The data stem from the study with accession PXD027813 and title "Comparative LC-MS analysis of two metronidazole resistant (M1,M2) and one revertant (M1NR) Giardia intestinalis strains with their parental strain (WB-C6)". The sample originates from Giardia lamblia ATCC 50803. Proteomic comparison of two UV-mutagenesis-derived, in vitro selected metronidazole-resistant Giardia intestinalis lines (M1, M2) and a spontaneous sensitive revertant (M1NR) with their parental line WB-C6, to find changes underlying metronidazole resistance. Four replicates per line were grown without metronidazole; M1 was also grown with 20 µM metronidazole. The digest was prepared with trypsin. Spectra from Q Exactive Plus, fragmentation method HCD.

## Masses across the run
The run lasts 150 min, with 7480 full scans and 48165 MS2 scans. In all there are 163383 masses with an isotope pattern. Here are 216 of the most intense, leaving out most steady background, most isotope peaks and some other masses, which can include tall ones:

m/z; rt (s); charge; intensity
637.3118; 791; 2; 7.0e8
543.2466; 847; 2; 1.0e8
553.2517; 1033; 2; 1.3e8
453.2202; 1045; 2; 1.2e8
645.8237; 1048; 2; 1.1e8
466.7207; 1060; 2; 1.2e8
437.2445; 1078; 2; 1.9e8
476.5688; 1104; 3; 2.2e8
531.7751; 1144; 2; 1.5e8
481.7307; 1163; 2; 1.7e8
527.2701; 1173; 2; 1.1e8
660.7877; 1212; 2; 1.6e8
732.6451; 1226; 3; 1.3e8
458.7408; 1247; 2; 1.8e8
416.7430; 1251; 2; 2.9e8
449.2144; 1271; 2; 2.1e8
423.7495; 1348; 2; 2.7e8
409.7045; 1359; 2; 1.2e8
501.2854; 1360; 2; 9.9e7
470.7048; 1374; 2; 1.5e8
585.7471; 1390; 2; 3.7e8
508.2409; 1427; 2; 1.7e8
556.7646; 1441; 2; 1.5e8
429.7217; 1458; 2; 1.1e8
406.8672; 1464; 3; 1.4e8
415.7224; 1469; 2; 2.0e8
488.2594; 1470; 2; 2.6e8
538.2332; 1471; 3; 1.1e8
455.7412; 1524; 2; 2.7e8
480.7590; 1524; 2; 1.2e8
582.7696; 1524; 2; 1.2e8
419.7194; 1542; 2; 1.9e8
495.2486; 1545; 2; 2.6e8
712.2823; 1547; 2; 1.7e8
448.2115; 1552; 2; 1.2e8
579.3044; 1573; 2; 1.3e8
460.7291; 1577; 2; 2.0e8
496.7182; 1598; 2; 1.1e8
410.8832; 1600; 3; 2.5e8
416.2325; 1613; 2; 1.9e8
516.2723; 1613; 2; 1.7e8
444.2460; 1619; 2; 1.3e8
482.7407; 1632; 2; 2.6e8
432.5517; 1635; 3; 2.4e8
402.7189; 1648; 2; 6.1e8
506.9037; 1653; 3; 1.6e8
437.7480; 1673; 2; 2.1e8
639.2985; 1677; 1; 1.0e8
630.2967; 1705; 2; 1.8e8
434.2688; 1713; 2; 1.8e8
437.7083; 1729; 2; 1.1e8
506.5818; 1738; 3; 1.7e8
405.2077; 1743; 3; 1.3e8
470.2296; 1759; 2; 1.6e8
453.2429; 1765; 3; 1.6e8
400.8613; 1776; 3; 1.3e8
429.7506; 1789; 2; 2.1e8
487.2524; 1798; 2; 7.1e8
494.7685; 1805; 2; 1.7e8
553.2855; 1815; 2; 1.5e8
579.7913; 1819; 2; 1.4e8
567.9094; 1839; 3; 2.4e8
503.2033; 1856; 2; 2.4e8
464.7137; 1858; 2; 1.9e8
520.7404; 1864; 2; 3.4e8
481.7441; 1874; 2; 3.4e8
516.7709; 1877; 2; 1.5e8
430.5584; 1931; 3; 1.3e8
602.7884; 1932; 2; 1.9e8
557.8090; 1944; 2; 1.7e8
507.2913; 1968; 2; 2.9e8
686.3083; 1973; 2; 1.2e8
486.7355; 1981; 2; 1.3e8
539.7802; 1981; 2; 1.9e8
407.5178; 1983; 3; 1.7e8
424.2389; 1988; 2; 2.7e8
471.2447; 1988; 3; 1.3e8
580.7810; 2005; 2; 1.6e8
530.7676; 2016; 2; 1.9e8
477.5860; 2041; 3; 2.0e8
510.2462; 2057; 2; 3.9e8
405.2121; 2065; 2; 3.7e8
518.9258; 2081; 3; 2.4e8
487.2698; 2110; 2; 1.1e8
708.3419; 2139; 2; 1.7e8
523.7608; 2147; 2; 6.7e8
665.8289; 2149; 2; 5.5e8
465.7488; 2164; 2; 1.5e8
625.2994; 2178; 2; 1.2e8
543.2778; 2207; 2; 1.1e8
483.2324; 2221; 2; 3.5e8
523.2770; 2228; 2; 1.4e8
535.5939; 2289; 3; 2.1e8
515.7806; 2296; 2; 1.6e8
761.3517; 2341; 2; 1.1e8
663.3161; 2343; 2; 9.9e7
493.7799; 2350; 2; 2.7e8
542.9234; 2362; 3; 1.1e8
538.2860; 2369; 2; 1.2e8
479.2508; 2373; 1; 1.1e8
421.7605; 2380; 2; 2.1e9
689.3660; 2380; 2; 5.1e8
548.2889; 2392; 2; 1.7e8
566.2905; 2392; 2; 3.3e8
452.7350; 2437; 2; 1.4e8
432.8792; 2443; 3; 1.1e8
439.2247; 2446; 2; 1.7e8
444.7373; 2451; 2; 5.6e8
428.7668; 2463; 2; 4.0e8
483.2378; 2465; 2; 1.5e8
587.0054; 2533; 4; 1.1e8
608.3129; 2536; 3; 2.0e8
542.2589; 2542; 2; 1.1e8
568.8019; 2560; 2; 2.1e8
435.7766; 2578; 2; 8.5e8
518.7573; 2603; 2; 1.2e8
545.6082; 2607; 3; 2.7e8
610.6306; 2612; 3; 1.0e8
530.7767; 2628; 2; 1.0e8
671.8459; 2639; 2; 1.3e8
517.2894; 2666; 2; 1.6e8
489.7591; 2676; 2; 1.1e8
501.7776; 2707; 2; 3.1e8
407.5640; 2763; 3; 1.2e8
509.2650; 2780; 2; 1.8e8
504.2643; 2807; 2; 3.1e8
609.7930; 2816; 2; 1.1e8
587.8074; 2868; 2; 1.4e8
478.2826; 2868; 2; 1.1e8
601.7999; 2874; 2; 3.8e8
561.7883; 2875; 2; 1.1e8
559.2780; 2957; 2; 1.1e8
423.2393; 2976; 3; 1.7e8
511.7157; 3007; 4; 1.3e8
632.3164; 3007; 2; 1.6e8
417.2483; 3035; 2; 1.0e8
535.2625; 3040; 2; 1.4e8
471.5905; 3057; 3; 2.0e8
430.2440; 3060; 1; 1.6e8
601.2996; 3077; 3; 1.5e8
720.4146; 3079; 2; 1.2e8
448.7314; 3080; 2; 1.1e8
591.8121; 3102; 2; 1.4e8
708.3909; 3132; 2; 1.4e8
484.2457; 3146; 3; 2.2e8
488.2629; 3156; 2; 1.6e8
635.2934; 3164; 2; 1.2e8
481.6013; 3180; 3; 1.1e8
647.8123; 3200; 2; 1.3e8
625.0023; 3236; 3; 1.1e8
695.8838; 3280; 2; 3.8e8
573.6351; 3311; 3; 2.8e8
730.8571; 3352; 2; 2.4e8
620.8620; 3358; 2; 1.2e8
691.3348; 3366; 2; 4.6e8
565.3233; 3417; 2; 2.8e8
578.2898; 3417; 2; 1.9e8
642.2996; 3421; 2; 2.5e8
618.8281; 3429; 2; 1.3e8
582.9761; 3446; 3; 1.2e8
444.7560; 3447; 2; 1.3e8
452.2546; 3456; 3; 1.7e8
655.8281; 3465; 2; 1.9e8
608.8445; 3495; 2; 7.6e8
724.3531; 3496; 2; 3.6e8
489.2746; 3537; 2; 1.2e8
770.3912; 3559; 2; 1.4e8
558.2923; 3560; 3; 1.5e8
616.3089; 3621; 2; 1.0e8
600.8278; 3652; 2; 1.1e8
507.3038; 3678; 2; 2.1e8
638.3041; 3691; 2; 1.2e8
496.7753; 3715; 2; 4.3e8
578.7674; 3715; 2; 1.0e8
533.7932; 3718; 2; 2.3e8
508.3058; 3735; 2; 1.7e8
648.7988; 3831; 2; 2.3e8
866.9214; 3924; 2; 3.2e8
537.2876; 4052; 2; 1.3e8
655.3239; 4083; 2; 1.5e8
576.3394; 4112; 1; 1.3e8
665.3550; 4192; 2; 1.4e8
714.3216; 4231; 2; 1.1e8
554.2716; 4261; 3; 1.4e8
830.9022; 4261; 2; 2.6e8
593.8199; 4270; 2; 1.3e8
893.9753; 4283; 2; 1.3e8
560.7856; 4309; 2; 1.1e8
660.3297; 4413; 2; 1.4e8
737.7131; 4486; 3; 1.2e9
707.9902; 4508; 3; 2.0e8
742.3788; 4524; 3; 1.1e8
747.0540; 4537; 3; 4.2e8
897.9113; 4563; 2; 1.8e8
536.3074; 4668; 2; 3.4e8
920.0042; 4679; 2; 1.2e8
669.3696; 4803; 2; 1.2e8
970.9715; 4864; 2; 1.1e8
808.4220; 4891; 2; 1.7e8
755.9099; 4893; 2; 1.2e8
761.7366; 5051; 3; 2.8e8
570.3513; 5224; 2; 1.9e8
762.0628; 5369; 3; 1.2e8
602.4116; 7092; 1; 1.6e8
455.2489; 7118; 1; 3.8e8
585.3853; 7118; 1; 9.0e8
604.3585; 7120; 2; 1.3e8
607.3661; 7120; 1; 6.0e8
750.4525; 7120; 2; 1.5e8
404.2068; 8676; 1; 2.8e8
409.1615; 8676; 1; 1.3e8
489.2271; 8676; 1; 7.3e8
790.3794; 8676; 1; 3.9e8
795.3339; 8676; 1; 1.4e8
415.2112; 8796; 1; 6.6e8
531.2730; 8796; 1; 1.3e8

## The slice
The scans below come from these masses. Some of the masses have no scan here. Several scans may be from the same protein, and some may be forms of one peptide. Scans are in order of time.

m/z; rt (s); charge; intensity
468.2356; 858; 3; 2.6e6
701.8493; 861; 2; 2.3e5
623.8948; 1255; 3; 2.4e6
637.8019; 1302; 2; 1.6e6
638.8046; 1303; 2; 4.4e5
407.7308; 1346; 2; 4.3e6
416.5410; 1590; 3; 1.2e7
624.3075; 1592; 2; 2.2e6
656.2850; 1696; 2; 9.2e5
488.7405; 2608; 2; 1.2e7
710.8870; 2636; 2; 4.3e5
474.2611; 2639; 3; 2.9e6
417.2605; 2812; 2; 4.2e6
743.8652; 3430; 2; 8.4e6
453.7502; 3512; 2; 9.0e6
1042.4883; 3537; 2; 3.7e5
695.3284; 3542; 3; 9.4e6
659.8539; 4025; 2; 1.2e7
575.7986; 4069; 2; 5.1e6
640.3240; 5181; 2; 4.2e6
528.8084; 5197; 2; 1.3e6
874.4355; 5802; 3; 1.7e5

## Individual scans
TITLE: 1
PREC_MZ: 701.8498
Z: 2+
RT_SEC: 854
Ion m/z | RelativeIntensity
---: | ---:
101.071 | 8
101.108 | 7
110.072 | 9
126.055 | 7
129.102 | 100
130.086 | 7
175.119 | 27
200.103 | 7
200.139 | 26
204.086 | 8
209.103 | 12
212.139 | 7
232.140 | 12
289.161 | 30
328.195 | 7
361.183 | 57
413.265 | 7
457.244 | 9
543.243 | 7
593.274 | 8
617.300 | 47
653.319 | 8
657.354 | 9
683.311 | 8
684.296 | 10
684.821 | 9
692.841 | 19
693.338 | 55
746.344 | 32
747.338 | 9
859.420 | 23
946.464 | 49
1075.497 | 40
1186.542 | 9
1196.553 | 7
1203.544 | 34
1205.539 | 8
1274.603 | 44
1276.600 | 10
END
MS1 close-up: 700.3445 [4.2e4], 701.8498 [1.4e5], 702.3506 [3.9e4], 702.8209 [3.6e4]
Peptide: KAQESLEAQENR (0.99)
Labelled peaks: imm(Q) 101.07; a1 101.11; y1 175.12; internal-AQ 200.10; b2 200.14; y2 289.16; b3 328.20; b4 457.24; y10-H2O^2+ 593.27; y5 617.30; b6 657.35; precursor-H2O^2+ 692.84; precursor-NH3^2+ 693.34; y6 746.34; y7 859.42; y8 946.46; y9 1075.50; y10-NH3 1186.54; y10 1203.54; y11 1274.60

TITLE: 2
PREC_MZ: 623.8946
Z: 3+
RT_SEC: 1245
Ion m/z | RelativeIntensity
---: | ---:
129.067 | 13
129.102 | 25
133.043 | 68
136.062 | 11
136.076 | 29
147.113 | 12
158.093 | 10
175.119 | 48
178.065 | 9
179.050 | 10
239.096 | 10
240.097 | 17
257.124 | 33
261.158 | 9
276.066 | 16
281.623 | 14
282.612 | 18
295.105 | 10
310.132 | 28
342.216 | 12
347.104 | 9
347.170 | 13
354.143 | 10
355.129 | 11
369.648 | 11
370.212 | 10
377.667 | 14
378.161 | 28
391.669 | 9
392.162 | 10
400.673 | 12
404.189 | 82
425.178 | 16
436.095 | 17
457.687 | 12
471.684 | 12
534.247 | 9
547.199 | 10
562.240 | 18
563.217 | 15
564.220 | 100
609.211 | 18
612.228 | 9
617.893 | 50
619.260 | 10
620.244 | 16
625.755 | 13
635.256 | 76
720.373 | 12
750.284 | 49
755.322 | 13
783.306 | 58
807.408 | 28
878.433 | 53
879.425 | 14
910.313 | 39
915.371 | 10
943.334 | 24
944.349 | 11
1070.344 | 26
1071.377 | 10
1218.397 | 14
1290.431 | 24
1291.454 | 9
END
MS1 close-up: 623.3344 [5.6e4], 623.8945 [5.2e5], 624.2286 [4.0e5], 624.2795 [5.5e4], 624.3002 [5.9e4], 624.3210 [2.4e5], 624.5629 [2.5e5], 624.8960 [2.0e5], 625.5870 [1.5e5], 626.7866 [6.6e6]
Peptide: QQDAHGYC(cam)C(cam)DAC(cam)GGDR (0.99)
Labelled peaks: imm(C(cam)) 133.04; imm(Y) 136.08; y1-NH3 158.09; y1 175.12; b2-NH3 240.10; b2 257.12; internal-C(cam)D 276.07; b5-H2O^2+ 281.62; y5^2+ 282.61; b6-H2O^2+ 310.13; internal-C(cam)DA 347.10; y3 347.17; b3-H2O 354.14; b3-NH3 355.13; b7-H2O^2+ 391.67; b7^2+ 400.67; y4 404.19; b4-H2O 425.18; internal-C(cam)C(cam)D 436.10; b8-H2O^2+ 471.68; b5-H2O 562.24; b5-NH3 563.22; y5 564.22; b10-H2O^2+ 609.21; precursor-H2O^3+ 617.89; b6-H2O 619.26; b6-NH3 620.24; y6 635.26; y7 750.28; b7-NH3 783.31; y8 910.31; b8-NH3 943.33; y9 1070.34; b10-NH3 1218.40; y11 1290.43

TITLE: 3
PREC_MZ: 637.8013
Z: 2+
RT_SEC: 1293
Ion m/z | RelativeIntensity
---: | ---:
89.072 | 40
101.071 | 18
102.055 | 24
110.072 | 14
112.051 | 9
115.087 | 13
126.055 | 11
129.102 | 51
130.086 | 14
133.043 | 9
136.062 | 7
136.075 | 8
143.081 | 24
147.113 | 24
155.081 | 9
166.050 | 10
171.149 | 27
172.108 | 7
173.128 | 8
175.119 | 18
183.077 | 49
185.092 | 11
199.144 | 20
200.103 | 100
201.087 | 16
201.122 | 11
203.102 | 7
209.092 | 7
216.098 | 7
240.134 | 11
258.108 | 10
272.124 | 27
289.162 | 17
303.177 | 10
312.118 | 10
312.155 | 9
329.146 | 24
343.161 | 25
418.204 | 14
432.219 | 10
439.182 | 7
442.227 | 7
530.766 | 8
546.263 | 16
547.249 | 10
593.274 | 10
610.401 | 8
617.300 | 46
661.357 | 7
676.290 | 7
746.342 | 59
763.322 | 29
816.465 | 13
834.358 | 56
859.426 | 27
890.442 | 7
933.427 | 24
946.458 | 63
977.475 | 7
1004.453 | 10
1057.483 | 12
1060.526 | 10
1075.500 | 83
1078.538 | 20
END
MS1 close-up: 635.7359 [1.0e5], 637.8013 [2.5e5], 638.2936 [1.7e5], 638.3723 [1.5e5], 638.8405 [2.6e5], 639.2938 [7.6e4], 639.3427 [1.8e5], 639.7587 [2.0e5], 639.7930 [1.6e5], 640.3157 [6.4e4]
Compared with scan 1, the neutral mass is about 128.10 Da lighter. Recurring here: that scan's y1, y2, y5, y6, y7, y8 and y9. Moved by the same mass: that scan's b3 to 200.10 (b2 here), b4 to 329.15 (b3 here).
Peptide: AQESLEAQENR (0.99)
Labelled peaks: imm(Q) 101.07; imm(E) 102.06; a2 172.11; internal-SL-CO 173.13; y1 175.12; b2-NH3 183.08; b2 200.10; internal-EA 201.09; internal-SL 201.12; internal-QE 258.11; y2 289.16; b3-NH3 312.12; b3 329.15; y3 418.20; internal-LEAQ 442.23; y4 546.26; y10-H2O^2+ 593.27; y5 617.30; y6 746.34; y7 859.43; y8 946.46; y9-H2O 1057.48; y9 1075.50

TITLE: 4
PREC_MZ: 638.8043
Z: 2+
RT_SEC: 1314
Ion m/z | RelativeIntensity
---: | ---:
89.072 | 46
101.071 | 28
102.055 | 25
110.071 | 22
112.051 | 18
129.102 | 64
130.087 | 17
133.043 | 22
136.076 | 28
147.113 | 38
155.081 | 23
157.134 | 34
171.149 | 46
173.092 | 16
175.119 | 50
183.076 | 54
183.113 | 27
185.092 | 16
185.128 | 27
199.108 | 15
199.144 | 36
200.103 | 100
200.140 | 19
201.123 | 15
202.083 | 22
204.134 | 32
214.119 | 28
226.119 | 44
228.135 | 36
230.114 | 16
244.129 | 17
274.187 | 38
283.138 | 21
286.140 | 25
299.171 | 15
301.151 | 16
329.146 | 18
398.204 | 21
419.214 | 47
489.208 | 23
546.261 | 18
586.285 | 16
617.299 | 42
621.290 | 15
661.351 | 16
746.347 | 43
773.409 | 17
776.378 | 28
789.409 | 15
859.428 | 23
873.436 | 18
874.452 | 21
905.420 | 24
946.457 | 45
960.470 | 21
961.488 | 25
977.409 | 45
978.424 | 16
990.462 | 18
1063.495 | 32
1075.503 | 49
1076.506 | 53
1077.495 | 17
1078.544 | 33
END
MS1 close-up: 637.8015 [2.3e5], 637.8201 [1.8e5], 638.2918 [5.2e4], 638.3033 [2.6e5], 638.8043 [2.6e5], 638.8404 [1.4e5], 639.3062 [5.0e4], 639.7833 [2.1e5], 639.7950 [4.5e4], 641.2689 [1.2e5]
Peptide: AQESLEAQENR selected as M+2 (0.99)
Labelled peaks: imm(Q) 101.07; imm(E) 102.06; y1 175.12; b2-NH3 183.08; b2 200.10; a3 301.15; b3 329.15; y4 546.26; y5 617.30; y6 746.35; y7 859.43; y8 946.46; y9 1075.50; y9 M+1 1076.51

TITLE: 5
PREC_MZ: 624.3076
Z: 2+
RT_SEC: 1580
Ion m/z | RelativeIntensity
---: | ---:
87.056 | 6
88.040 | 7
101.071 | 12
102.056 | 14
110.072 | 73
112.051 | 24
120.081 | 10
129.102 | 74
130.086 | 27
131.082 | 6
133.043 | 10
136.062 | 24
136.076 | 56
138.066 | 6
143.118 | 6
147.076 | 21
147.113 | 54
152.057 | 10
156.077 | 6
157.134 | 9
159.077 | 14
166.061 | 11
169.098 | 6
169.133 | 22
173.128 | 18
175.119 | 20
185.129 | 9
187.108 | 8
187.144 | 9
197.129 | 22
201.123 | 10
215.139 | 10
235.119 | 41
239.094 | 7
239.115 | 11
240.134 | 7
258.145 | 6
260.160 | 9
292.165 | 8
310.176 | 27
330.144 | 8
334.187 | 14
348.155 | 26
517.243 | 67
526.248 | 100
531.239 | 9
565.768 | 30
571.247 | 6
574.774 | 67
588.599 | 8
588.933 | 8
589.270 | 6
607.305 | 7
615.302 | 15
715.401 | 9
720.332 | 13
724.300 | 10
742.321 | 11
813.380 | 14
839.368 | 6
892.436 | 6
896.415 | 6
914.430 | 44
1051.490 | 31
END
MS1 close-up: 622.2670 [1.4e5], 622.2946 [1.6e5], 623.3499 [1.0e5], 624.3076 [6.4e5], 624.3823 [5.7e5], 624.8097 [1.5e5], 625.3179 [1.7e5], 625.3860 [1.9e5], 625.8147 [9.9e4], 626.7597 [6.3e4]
Peptide: VPHTEC(cam)TLYK (0.99)
Labelled peaks: imm(E) 102.06; imm(H) 110.07; y1-H2O 129.10; y1-NH3 130.09; imm(C(cam)) 133.04; imm(Y) 136.08; y1 147.11; a2 169.13; internal-TL-CO 187.14; b2 197.13; internal-TL 215.14; internal-PH 235.12; internal-HT 239.12; y2-H2O 292.17; y2 310.18; b3 334.19; y8-H2O^2+ 517.24; y8^2+ 526.25; y9-H2O^2+ 565.77; y9^2+ 574.77; precursor-H2O^2+ 615.30; y6 813.38; y7-H2O 896.42; y7 914.43; y8 1051.49

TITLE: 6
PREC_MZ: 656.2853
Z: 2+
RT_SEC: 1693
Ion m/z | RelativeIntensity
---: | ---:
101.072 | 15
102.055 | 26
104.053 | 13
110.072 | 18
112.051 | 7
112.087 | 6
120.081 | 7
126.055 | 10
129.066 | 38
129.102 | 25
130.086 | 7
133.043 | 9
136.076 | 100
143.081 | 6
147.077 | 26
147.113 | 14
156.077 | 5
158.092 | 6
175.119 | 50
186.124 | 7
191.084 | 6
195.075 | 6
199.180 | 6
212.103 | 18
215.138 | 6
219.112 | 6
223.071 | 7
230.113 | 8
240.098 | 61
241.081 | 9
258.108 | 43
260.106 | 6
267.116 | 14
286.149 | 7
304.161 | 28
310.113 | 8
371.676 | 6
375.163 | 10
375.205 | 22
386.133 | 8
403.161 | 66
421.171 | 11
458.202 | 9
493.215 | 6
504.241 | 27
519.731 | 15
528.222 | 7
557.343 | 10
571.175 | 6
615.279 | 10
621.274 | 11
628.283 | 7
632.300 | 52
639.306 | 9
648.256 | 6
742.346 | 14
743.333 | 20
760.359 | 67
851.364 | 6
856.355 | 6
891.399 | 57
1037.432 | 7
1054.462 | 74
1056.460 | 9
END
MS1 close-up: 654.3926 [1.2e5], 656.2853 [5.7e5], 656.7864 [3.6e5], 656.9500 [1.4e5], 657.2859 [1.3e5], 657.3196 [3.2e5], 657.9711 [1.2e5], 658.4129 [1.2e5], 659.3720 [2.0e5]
Peptide: EQYMQQEAER (0.99)
Labelled peaks: imm(Q) 101.07; a1 102.06; imm(M) 104.05; imm(R-NH3) 112.09; imm(Y) 136.08; y1-NH3 158.09; y1 175.12; a2 230.11; b2-H2O 240.10; b2-NH3 241.08; b2 258.11; internal-MQ 260.11; y2-H2O 286.15; y2 304.16; y6-H2O^2+ 371.68; b3-H2O 403.16; b3 421.17; y4 504.24; y5-NH3 615.28; y5 632.30; y6-H2O 742.35; y6-NH3 743.33; y6 760.36; y7 891.40; y8-NH3 1037.43; y8 1054.46

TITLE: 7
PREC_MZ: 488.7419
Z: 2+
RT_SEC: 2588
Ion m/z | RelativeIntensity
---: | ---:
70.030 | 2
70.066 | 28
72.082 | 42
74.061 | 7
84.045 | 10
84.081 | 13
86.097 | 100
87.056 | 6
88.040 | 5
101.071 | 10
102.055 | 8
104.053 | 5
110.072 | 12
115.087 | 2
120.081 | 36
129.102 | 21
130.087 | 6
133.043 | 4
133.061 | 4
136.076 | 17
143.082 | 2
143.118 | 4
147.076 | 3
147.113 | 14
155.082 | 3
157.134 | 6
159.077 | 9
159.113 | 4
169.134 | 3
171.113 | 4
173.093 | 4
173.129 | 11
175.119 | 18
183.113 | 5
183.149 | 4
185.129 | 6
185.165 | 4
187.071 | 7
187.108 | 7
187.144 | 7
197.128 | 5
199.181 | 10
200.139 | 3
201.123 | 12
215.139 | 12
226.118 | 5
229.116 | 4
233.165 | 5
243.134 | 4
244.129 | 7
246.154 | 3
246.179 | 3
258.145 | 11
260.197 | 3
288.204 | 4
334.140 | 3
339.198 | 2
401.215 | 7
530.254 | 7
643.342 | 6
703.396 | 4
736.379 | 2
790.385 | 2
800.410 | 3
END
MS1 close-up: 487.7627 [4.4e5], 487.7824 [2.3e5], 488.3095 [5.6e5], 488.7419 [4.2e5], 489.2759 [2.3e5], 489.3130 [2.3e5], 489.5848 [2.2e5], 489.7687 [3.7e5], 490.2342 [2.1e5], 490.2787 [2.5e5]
Peptide: DAFIEPER (0.90)
Labelled peaks: imm(P) 70.07; imm(E-H2O) 84.05; imm(L/I) 86.10; a1 88.04; imm(E) 102.06; imm(F) 120.08; a2 159.08; y1 175.12; b2 187.07; b3 334.14; y3 401.22; y4 530.25; y5 643.34

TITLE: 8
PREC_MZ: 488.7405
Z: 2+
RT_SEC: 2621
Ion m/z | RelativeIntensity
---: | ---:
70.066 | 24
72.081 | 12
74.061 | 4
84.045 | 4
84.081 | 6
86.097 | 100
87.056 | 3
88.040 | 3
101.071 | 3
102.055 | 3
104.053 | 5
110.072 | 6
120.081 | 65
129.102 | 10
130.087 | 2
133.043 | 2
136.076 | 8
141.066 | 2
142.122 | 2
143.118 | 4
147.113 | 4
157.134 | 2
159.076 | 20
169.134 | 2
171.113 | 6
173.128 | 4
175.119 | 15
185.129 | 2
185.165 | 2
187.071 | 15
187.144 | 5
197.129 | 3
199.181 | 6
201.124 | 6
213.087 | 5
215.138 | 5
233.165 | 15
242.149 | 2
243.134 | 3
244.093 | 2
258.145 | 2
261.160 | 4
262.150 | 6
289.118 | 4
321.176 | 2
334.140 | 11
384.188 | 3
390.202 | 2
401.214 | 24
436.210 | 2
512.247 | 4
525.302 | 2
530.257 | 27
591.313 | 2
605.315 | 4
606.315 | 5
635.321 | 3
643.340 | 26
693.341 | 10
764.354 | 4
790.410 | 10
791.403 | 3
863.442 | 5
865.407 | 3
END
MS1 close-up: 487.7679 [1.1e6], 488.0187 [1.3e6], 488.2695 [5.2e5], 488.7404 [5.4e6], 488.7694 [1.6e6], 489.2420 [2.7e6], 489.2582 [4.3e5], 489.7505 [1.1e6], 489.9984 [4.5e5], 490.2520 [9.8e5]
The same precursor as scan 7. Shared peaks include scan 7's b2, b3, y1, y3, y4 and y5.
Peptide: DAFIEPER (0.99)
Labelled peaks: imm(P) 70.07; imm(E-H2O) 84.05; imm(L/I) 86.10; a1 88.04; imm(E) 102.06; imm(F) 120.08; a2 159.08; y1 175.12; b2 187.07; internal-IE-CO 215.14; internal-FI-CO 233.17; internal-IE 243.13; internal-FI 261.16; b3 334.14; y3-NH3 384.19; internal-FIE 390.20; y3 401.21; y4-H2O 512.25; y4 530.26; y5 643.34; y6 790.41

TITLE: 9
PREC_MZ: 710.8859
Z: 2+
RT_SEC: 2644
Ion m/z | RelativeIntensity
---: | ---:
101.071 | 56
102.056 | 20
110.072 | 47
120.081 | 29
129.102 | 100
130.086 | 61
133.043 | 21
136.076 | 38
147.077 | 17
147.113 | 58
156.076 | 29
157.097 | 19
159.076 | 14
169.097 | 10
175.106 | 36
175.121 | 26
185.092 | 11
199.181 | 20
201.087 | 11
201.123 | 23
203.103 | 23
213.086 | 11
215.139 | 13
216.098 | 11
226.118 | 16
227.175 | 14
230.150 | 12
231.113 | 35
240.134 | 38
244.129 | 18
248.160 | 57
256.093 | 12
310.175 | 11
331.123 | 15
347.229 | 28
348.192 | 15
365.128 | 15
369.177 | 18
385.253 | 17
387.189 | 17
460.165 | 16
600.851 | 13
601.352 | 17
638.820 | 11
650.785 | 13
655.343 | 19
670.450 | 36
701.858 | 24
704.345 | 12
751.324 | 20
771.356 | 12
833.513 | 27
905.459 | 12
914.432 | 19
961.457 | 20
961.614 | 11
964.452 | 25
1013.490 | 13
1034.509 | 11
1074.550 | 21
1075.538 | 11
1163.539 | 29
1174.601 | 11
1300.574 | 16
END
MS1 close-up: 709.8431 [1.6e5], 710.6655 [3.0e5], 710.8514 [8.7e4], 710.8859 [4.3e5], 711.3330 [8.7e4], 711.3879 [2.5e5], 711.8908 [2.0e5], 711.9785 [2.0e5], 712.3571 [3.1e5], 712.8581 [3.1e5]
Peptide: SDQEKYPLIVTK (0.99)
Labelled peaks: imm(Q) 101.07; imm(E) 102.06; y1-H2O 129.10; y1-NH3 130.09; imm(Y) 136.08; y1 147.11; y2-H2O 230.15; y2 248.16; b3 331.12; y3 347.23; b4 460.17; y10-H2O^2+ 600.85; y10-NH3^2+ 601.35; y6 670.45; b6 751.32; y7 833.51; b8 961.46; y8 961.61; b9 1074.55

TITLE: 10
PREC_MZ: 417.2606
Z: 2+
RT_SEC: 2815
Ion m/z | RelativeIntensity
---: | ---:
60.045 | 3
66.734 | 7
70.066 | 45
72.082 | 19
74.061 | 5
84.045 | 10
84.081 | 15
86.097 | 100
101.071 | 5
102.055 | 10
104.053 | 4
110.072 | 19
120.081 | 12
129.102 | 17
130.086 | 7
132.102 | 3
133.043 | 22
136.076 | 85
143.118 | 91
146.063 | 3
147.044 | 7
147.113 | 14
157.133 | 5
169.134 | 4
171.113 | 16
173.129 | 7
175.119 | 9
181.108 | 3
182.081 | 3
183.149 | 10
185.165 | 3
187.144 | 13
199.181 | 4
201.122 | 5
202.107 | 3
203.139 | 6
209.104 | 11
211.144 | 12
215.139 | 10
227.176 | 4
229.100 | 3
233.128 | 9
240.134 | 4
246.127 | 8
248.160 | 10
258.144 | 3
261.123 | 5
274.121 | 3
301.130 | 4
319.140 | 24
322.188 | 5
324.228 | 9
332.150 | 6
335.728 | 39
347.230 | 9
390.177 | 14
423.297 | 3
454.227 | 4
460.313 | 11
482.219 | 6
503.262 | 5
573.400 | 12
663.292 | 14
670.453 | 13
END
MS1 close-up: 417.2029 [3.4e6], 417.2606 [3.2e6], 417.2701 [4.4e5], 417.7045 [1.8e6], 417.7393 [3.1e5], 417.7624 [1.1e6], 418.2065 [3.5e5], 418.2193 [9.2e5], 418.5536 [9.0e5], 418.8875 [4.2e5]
Relative to scan 9, this peptide measures about 587.25 Da lighter. The peaks in common include scan 9's y1, y2, y3 and y6.
Peptide: YPLIVTK (0.99)
Labelled peaks: imm(P) 70.07; imm(V) 72.08; imm(T) 74.06; imm(K-NH3) 84.08; imm(L/I) 86.10; y1-H2O 129.10; y1-NH3 130.09; imm(Y) 136.08; y1 147.11; internal-VT-CO 173.13; internal-PL-CO 183.15; internal-LI-CO 199.18; internal-VT 201.12; internal-PL 211.14; internal-LI 227.18; a2 233.13; y2 248.16; b2 261.12; internal-PLI 324.23; y6^2+ 335.73; y3 347.23; internal-PLIV 423.30; y4 460.31; y5 573.40; y6 670.45

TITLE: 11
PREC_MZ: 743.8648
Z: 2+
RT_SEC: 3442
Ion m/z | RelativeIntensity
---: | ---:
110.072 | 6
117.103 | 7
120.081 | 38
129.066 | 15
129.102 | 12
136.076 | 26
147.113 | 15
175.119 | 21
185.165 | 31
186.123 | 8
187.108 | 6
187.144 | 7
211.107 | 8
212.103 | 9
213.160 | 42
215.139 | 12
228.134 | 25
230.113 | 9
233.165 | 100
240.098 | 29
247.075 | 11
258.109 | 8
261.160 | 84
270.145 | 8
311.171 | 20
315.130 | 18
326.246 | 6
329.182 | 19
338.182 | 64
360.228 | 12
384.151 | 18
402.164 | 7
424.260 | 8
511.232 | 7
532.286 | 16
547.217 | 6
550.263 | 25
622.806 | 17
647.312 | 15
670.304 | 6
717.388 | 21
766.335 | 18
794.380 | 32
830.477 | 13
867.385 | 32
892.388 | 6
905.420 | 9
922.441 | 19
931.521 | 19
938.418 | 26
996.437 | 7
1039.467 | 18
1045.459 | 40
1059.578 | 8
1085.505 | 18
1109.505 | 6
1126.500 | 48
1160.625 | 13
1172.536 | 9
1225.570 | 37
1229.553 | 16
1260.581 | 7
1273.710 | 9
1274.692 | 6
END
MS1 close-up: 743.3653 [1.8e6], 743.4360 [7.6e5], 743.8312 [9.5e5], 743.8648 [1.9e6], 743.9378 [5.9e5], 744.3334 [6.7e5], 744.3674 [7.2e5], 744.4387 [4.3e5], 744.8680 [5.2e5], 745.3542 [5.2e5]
Peptide: FIVSTATSEPDYR selected as M+1 (0.99)
Labelled peaks: imm(F) 120.08; imm(Y) 136.08; y1 175.12; internal-IV-CO 185.17; internal-VS 187.11; internal-IV 213.16; a2 233.17; b2 261.16; y2 338.18; b3 360.23; y9-H2O^2+ 511.23; y4 550.26; y6 766.34; y7 867.39; y8 938.42; y9 1039.47; y10 1126.50; y11 1225.57

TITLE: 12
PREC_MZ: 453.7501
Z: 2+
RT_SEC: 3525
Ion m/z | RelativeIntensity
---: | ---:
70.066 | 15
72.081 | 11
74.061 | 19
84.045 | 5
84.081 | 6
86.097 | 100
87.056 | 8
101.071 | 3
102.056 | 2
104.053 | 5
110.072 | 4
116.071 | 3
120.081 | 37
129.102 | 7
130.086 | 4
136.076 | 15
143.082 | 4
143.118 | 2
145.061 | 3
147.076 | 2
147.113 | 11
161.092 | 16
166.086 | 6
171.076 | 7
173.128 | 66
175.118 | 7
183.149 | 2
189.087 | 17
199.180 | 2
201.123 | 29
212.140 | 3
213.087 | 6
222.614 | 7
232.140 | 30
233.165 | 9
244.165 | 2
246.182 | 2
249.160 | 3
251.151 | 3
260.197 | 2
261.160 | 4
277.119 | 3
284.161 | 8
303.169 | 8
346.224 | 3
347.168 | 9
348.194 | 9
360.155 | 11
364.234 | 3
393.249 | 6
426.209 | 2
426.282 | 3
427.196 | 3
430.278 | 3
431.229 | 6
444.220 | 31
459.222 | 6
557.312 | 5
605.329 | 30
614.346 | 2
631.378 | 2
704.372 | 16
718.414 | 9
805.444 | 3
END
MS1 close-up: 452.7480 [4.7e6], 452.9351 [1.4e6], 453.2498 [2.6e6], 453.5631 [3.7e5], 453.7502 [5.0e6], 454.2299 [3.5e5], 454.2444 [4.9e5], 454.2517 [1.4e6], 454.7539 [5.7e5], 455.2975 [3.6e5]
Peptide: TSLPDFVK (0.99)
Labelled peaks: imm(P) 70.07; imm(V) 72.08; a1 74.06; imm(K-NH3) 84.08; imm(L/I) 86.10; imm(F) 120.08; y1-H2O 129.10; y1-NH3 130.09; y1 147.11; a2 161.09; b2-H2O 171.08; internal-SL-CO 173.13; b2 189.09; internal-SL 201.12; internal-PD 213.09; y2 246.18; b3-H2O 284.16; y5^2+ 303.17; internal-PDF 360.16; y3 393.25; internal-PDFV 459.22; y5 605.33; y6 718.41; y7 805.44

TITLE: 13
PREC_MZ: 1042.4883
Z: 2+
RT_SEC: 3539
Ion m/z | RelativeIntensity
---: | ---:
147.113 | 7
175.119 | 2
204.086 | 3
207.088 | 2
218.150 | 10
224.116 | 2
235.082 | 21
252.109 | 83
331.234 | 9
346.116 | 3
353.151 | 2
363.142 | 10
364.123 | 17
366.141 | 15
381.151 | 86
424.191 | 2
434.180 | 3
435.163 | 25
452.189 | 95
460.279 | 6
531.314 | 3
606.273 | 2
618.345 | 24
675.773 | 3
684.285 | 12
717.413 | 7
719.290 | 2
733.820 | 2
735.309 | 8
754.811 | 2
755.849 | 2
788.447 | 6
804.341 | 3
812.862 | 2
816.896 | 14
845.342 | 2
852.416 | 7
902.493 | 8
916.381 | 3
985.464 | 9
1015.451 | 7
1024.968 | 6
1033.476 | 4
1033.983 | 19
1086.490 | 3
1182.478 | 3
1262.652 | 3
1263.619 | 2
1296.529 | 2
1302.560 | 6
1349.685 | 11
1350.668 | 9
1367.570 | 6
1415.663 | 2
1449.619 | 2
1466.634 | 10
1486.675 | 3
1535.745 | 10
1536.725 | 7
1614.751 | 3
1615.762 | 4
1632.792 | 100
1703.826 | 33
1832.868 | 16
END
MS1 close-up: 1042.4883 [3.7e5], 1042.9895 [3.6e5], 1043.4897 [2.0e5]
Peptide: NHEAPGESSC(cam)LNAVSAELAK (0.99)
Labelled peaks: y1 147.11; y2 218.15; a2 224.12; b2-NH3 235.08; b2 252.11; y3 331.23; b3-H2O 363.14; b3-NH3 364.12; b3 381.15; a4 424.19; b4-H2O 434.18; b4-NH3 435.16; b4 452.19; y4 460.28; y5 531.31; y6 618.35; b13-NH3^2+ 675.77; b13^2+ 684.29; y7 717.41; b14^2+ 733.82; b7 735.31; y8 788.45; b16^2+ 812.86; y16^2+ 816.90; y17^2+ 852.42; y9 902.49; y19^2+ 985.46; precursor-H2O^2+ 1033.48; precursor-NH3^2+ 1033.98; b11 1182.48; y12 1262.65; b12 1296.53; y13 1349.69; b13 1367.57; b14-NH3 1449.62; b14 1466.63; y15 1535.75; y16-NH3 1615.76; y16 1632.79; y17 1703.83; y18 1832.87

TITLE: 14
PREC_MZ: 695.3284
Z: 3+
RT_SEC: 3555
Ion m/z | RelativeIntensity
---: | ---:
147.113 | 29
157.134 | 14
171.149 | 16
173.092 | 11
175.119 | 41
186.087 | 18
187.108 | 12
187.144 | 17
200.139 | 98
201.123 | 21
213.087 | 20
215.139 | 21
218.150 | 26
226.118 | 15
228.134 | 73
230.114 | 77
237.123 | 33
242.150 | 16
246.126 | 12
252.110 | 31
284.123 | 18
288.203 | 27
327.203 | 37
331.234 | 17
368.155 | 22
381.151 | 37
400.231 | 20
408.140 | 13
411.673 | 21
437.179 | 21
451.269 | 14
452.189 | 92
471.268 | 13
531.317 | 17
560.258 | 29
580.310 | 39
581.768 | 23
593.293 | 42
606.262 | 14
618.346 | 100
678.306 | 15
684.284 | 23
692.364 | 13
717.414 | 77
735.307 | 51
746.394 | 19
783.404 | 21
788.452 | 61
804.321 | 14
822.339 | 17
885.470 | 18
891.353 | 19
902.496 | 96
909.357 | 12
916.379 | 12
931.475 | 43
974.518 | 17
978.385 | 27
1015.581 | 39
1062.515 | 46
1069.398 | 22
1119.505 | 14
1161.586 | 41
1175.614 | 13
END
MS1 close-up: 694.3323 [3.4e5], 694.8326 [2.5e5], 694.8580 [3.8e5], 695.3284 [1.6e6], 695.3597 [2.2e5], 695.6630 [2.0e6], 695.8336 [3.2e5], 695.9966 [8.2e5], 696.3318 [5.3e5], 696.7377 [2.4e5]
The same neutral mass as scan 13, at another charge and at about the same time. Shared peaks include scan 13's y1, y2, y3, y5, y6, y7, y8 and y9.
Peptide: NHEAPGESSC(cam)LNAVSAELAK (0.99)
Labelled peaks: y1 147.11; internal-NA 186.09; internal-VS 187.11; y2-H2O 200.14; y2-NH3 201.12; y2 218.15; internal-APG 226.12; internal-LN 228.13; b2 252.11; internal-PGE 284.12; y3 331.23; b7^2+ 368.16; b3 381.15; b8^2+ 411.67; b4 452.19; y5 531.32; b6 606.26; y6 618.35; b13^2+ 684.28; y7 717.41; b7 735.31; y8 788.45; b8-H2O 804.32; b8 822.34; y9-NH3 885.47; b9-H2O 891.35; y9 902.50; y10 1015.58; b10 1069.40; y11 1175.61

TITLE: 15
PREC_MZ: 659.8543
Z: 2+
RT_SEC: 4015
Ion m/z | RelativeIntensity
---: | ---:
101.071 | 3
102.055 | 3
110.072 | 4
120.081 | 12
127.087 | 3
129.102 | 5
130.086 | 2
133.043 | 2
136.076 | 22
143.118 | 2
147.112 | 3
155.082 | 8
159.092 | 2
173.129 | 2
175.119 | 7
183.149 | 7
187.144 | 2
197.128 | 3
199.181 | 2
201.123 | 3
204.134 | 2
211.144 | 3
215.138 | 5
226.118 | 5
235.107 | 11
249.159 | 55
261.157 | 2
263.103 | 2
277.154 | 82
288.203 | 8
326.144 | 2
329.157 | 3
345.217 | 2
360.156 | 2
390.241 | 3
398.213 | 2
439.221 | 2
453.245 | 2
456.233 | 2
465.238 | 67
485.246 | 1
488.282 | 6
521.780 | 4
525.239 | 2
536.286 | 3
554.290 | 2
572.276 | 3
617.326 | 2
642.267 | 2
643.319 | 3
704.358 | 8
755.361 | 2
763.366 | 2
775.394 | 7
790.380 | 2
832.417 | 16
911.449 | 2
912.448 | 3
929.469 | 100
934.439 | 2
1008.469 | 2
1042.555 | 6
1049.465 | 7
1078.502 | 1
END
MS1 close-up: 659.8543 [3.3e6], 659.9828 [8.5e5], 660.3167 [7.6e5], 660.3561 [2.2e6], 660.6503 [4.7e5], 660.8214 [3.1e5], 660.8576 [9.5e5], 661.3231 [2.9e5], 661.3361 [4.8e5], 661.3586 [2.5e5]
Peptide: YLIPGASEAELR (0.99)
Labelled peaks: imm(E) 102.06; internal-PG-CO 127.09; imm(Y) 136.08; internal-PG 155.08; y1 175.12; internal-IP-CO 183.15; internal-IP 211.14; internal-PGA 226.12; a2 249.16; b2 277.15; y2 288.20; b3 390.24; y9-H2O^2+ 456.23; y9^2+ 465.24; y4 488.28; y10^2+ 521.78; y5 617.33; y6 704.36; y7 775.39; y8 832.42; y9-NH3 912.45; y9 929.47; y10 1042.56

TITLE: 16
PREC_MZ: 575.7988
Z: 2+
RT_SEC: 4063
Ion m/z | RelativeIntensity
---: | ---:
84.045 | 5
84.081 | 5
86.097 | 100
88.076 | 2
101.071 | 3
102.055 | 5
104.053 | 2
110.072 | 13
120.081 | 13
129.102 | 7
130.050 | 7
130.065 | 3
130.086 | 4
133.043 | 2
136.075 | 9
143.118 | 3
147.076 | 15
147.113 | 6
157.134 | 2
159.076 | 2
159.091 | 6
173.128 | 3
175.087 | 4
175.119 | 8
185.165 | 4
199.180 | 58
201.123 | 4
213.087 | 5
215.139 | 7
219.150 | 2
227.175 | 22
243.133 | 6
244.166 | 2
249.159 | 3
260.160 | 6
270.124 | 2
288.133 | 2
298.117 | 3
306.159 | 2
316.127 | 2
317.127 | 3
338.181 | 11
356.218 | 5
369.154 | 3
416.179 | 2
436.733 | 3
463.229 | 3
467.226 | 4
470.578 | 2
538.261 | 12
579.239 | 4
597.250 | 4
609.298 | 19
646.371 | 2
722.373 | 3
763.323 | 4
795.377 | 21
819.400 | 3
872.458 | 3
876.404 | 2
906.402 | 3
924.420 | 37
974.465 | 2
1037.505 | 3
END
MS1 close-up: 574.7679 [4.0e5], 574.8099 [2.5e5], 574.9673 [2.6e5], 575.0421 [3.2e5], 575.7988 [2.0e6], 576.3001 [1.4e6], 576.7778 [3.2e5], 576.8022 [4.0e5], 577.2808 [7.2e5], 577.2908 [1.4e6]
Peptide: LIEWAAEYR (0.99)
Labelled peaks: imm(E-H2O) 84.05; imm(L/I) 86.10; imm(E) 102.06; imm(Y) 136.08; imm(W) 159.09; y1 175.12; a2 199.18; internal-IE-CO 215.14; b2 227.18; internal-IE 243.13; internal-EW-CO 288.13; internal-EW-H2O 298.12; internal-EW 316.13; y2 338.18; b3 356.22; y3 467.23; y4 538.26; y5 609.30; y6 795.38; y7-H2O 906.40; y7 924.42; y8 1037.51

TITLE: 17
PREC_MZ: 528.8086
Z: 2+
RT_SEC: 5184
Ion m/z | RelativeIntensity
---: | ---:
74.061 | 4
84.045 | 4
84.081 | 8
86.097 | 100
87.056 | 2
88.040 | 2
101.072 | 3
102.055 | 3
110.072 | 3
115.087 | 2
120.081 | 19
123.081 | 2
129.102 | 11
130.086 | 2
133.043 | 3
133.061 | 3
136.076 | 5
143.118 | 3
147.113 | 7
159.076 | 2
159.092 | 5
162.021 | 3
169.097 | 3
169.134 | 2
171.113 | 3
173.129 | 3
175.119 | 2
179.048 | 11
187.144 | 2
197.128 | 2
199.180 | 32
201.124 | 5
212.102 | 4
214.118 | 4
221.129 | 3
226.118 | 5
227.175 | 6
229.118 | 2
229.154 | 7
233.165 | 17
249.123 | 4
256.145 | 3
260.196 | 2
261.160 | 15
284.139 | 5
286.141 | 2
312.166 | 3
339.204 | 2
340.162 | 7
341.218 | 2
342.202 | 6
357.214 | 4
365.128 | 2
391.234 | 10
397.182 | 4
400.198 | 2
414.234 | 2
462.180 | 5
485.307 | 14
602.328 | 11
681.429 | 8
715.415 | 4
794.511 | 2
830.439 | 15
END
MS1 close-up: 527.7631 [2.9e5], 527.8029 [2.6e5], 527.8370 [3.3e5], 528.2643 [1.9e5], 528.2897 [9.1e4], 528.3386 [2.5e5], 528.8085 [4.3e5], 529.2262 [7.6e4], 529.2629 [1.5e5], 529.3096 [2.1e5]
Peptide: LIDLPNPFK (0.98)
Labelled peaks: imm(K-NH3) 84.08; imm(L/I) 86.10; imm(N) 87.06; imm(D) 88.04; imm(F) 120.08; y1-H2O 129.10; y1-NH3 130.09; y1 147.11; a2 199.18; internal-ID-CO 201.12; internal-PN 212.10; b2 227.18; internal-ID 229.12; b3 342.20; y3 391.23; y5 602.33; y6 715.42; y7 830.44

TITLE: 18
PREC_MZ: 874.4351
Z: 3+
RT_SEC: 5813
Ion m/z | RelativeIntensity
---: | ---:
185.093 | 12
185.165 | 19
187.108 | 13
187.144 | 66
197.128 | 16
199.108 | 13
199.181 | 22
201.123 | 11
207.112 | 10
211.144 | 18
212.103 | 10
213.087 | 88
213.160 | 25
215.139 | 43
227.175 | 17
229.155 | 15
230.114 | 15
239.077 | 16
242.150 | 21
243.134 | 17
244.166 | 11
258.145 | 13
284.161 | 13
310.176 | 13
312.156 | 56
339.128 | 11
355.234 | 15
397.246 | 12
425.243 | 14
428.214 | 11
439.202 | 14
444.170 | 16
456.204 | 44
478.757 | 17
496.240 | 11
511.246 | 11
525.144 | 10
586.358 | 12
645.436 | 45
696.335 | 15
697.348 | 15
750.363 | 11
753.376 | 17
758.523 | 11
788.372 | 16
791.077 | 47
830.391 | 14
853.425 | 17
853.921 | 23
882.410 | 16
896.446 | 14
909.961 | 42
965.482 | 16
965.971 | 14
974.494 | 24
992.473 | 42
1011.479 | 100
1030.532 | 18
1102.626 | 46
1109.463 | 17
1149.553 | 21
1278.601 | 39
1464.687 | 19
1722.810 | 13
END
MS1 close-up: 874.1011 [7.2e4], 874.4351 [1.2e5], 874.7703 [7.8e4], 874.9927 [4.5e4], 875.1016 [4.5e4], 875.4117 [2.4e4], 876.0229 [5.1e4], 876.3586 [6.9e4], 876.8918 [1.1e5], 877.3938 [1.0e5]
Peptide: no confident match

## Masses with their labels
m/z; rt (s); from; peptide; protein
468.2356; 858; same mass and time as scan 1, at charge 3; KAQESLEAQENR; Uncharacterized protein (A8BRI2)
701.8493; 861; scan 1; KAQESLEAQENR; Uncharacterized protein (A8BRI2)
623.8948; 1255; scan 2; QQDAHGYC(cam)C(cam)DAC(cam)GGDR; Uncharacterized protein (A8BEW2)
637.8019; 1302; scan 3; AQESLEAQENR; Uncharacterized protein (A8BRI2)
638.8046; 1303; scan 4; AQESLEAQENR selected as M+2; Uncharacterized protein (A8BRI2)
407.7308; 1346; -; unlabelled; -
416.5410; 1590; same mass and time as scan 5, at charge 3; VPHTEC(cam)TLYK; Uncharacterized protein (A8BEW2)
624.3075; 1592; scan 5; VPHTEC(cam)TLYK; Uncharacterized protein (A8BEW2)
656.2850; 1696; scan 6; EQYMQQEAER; Uncharacterized protein (A8BRI2)
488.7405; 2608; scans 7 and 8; DAFIEPER; Uncharacterized protein (A8BEW2)
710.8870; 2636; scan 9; SDQEKYPLIVTK; Uncharacterized protein (A8BEW2)
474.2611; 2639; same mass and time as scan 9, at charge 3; SDQEKYPLIVTK; Uncharacterized protein (A8BEW2)
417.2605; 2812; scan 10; YPLIVTK; Uncharacterized protein (A8BEW2)
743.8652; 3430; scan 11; FIVSTATSEPDYR selected as M+1; Uncharacterized protein (A8BEW2)
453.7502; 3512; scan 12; TSLPDFVK; Uncharacterized protein (A8BEW2)
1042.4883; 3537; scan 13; NHEAPGESSC(cam)LNAVSAELAK; Uncharacterized protein (A8BEW2)
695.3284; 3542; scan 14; NHEAPGESSC(cam)LNAVSAELAK; Uncharacterized protein (A8BEW2)
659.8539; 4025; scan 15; YLIPGASEAELR; Uncharacterized protein (A8BEW2)
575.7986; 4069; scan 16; LIEWAAEYR; Uncharacterized protein (A8BEW2)
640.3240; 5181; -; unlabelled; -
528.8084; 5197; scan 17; LIDLPNPFK; Uncharacterized protein (A8BEW2)
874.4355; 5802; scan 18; unlabelled; -

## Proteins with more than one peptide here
- Scans 1, 3, 4 and 6: 3 peptides of Uncharacterized protein (GL50803_0016234, A8BRI2). These scans cover residues 48-57 and 87-98 of its 171 residues.
- Scans 2, 5, 7, 8, 9, 10, 11, 12, 13, 14, 15, 16 and 17: 11 peptides of Uncharacterized protein (GL50803_009183, A8BEW2). These scans cover residues 1570-1581, 1586-1593, 1604-1612, 1655-1666, 1708-1720, 1739-1764, 1772-1788 and 1814-1833 of its 1904 residues.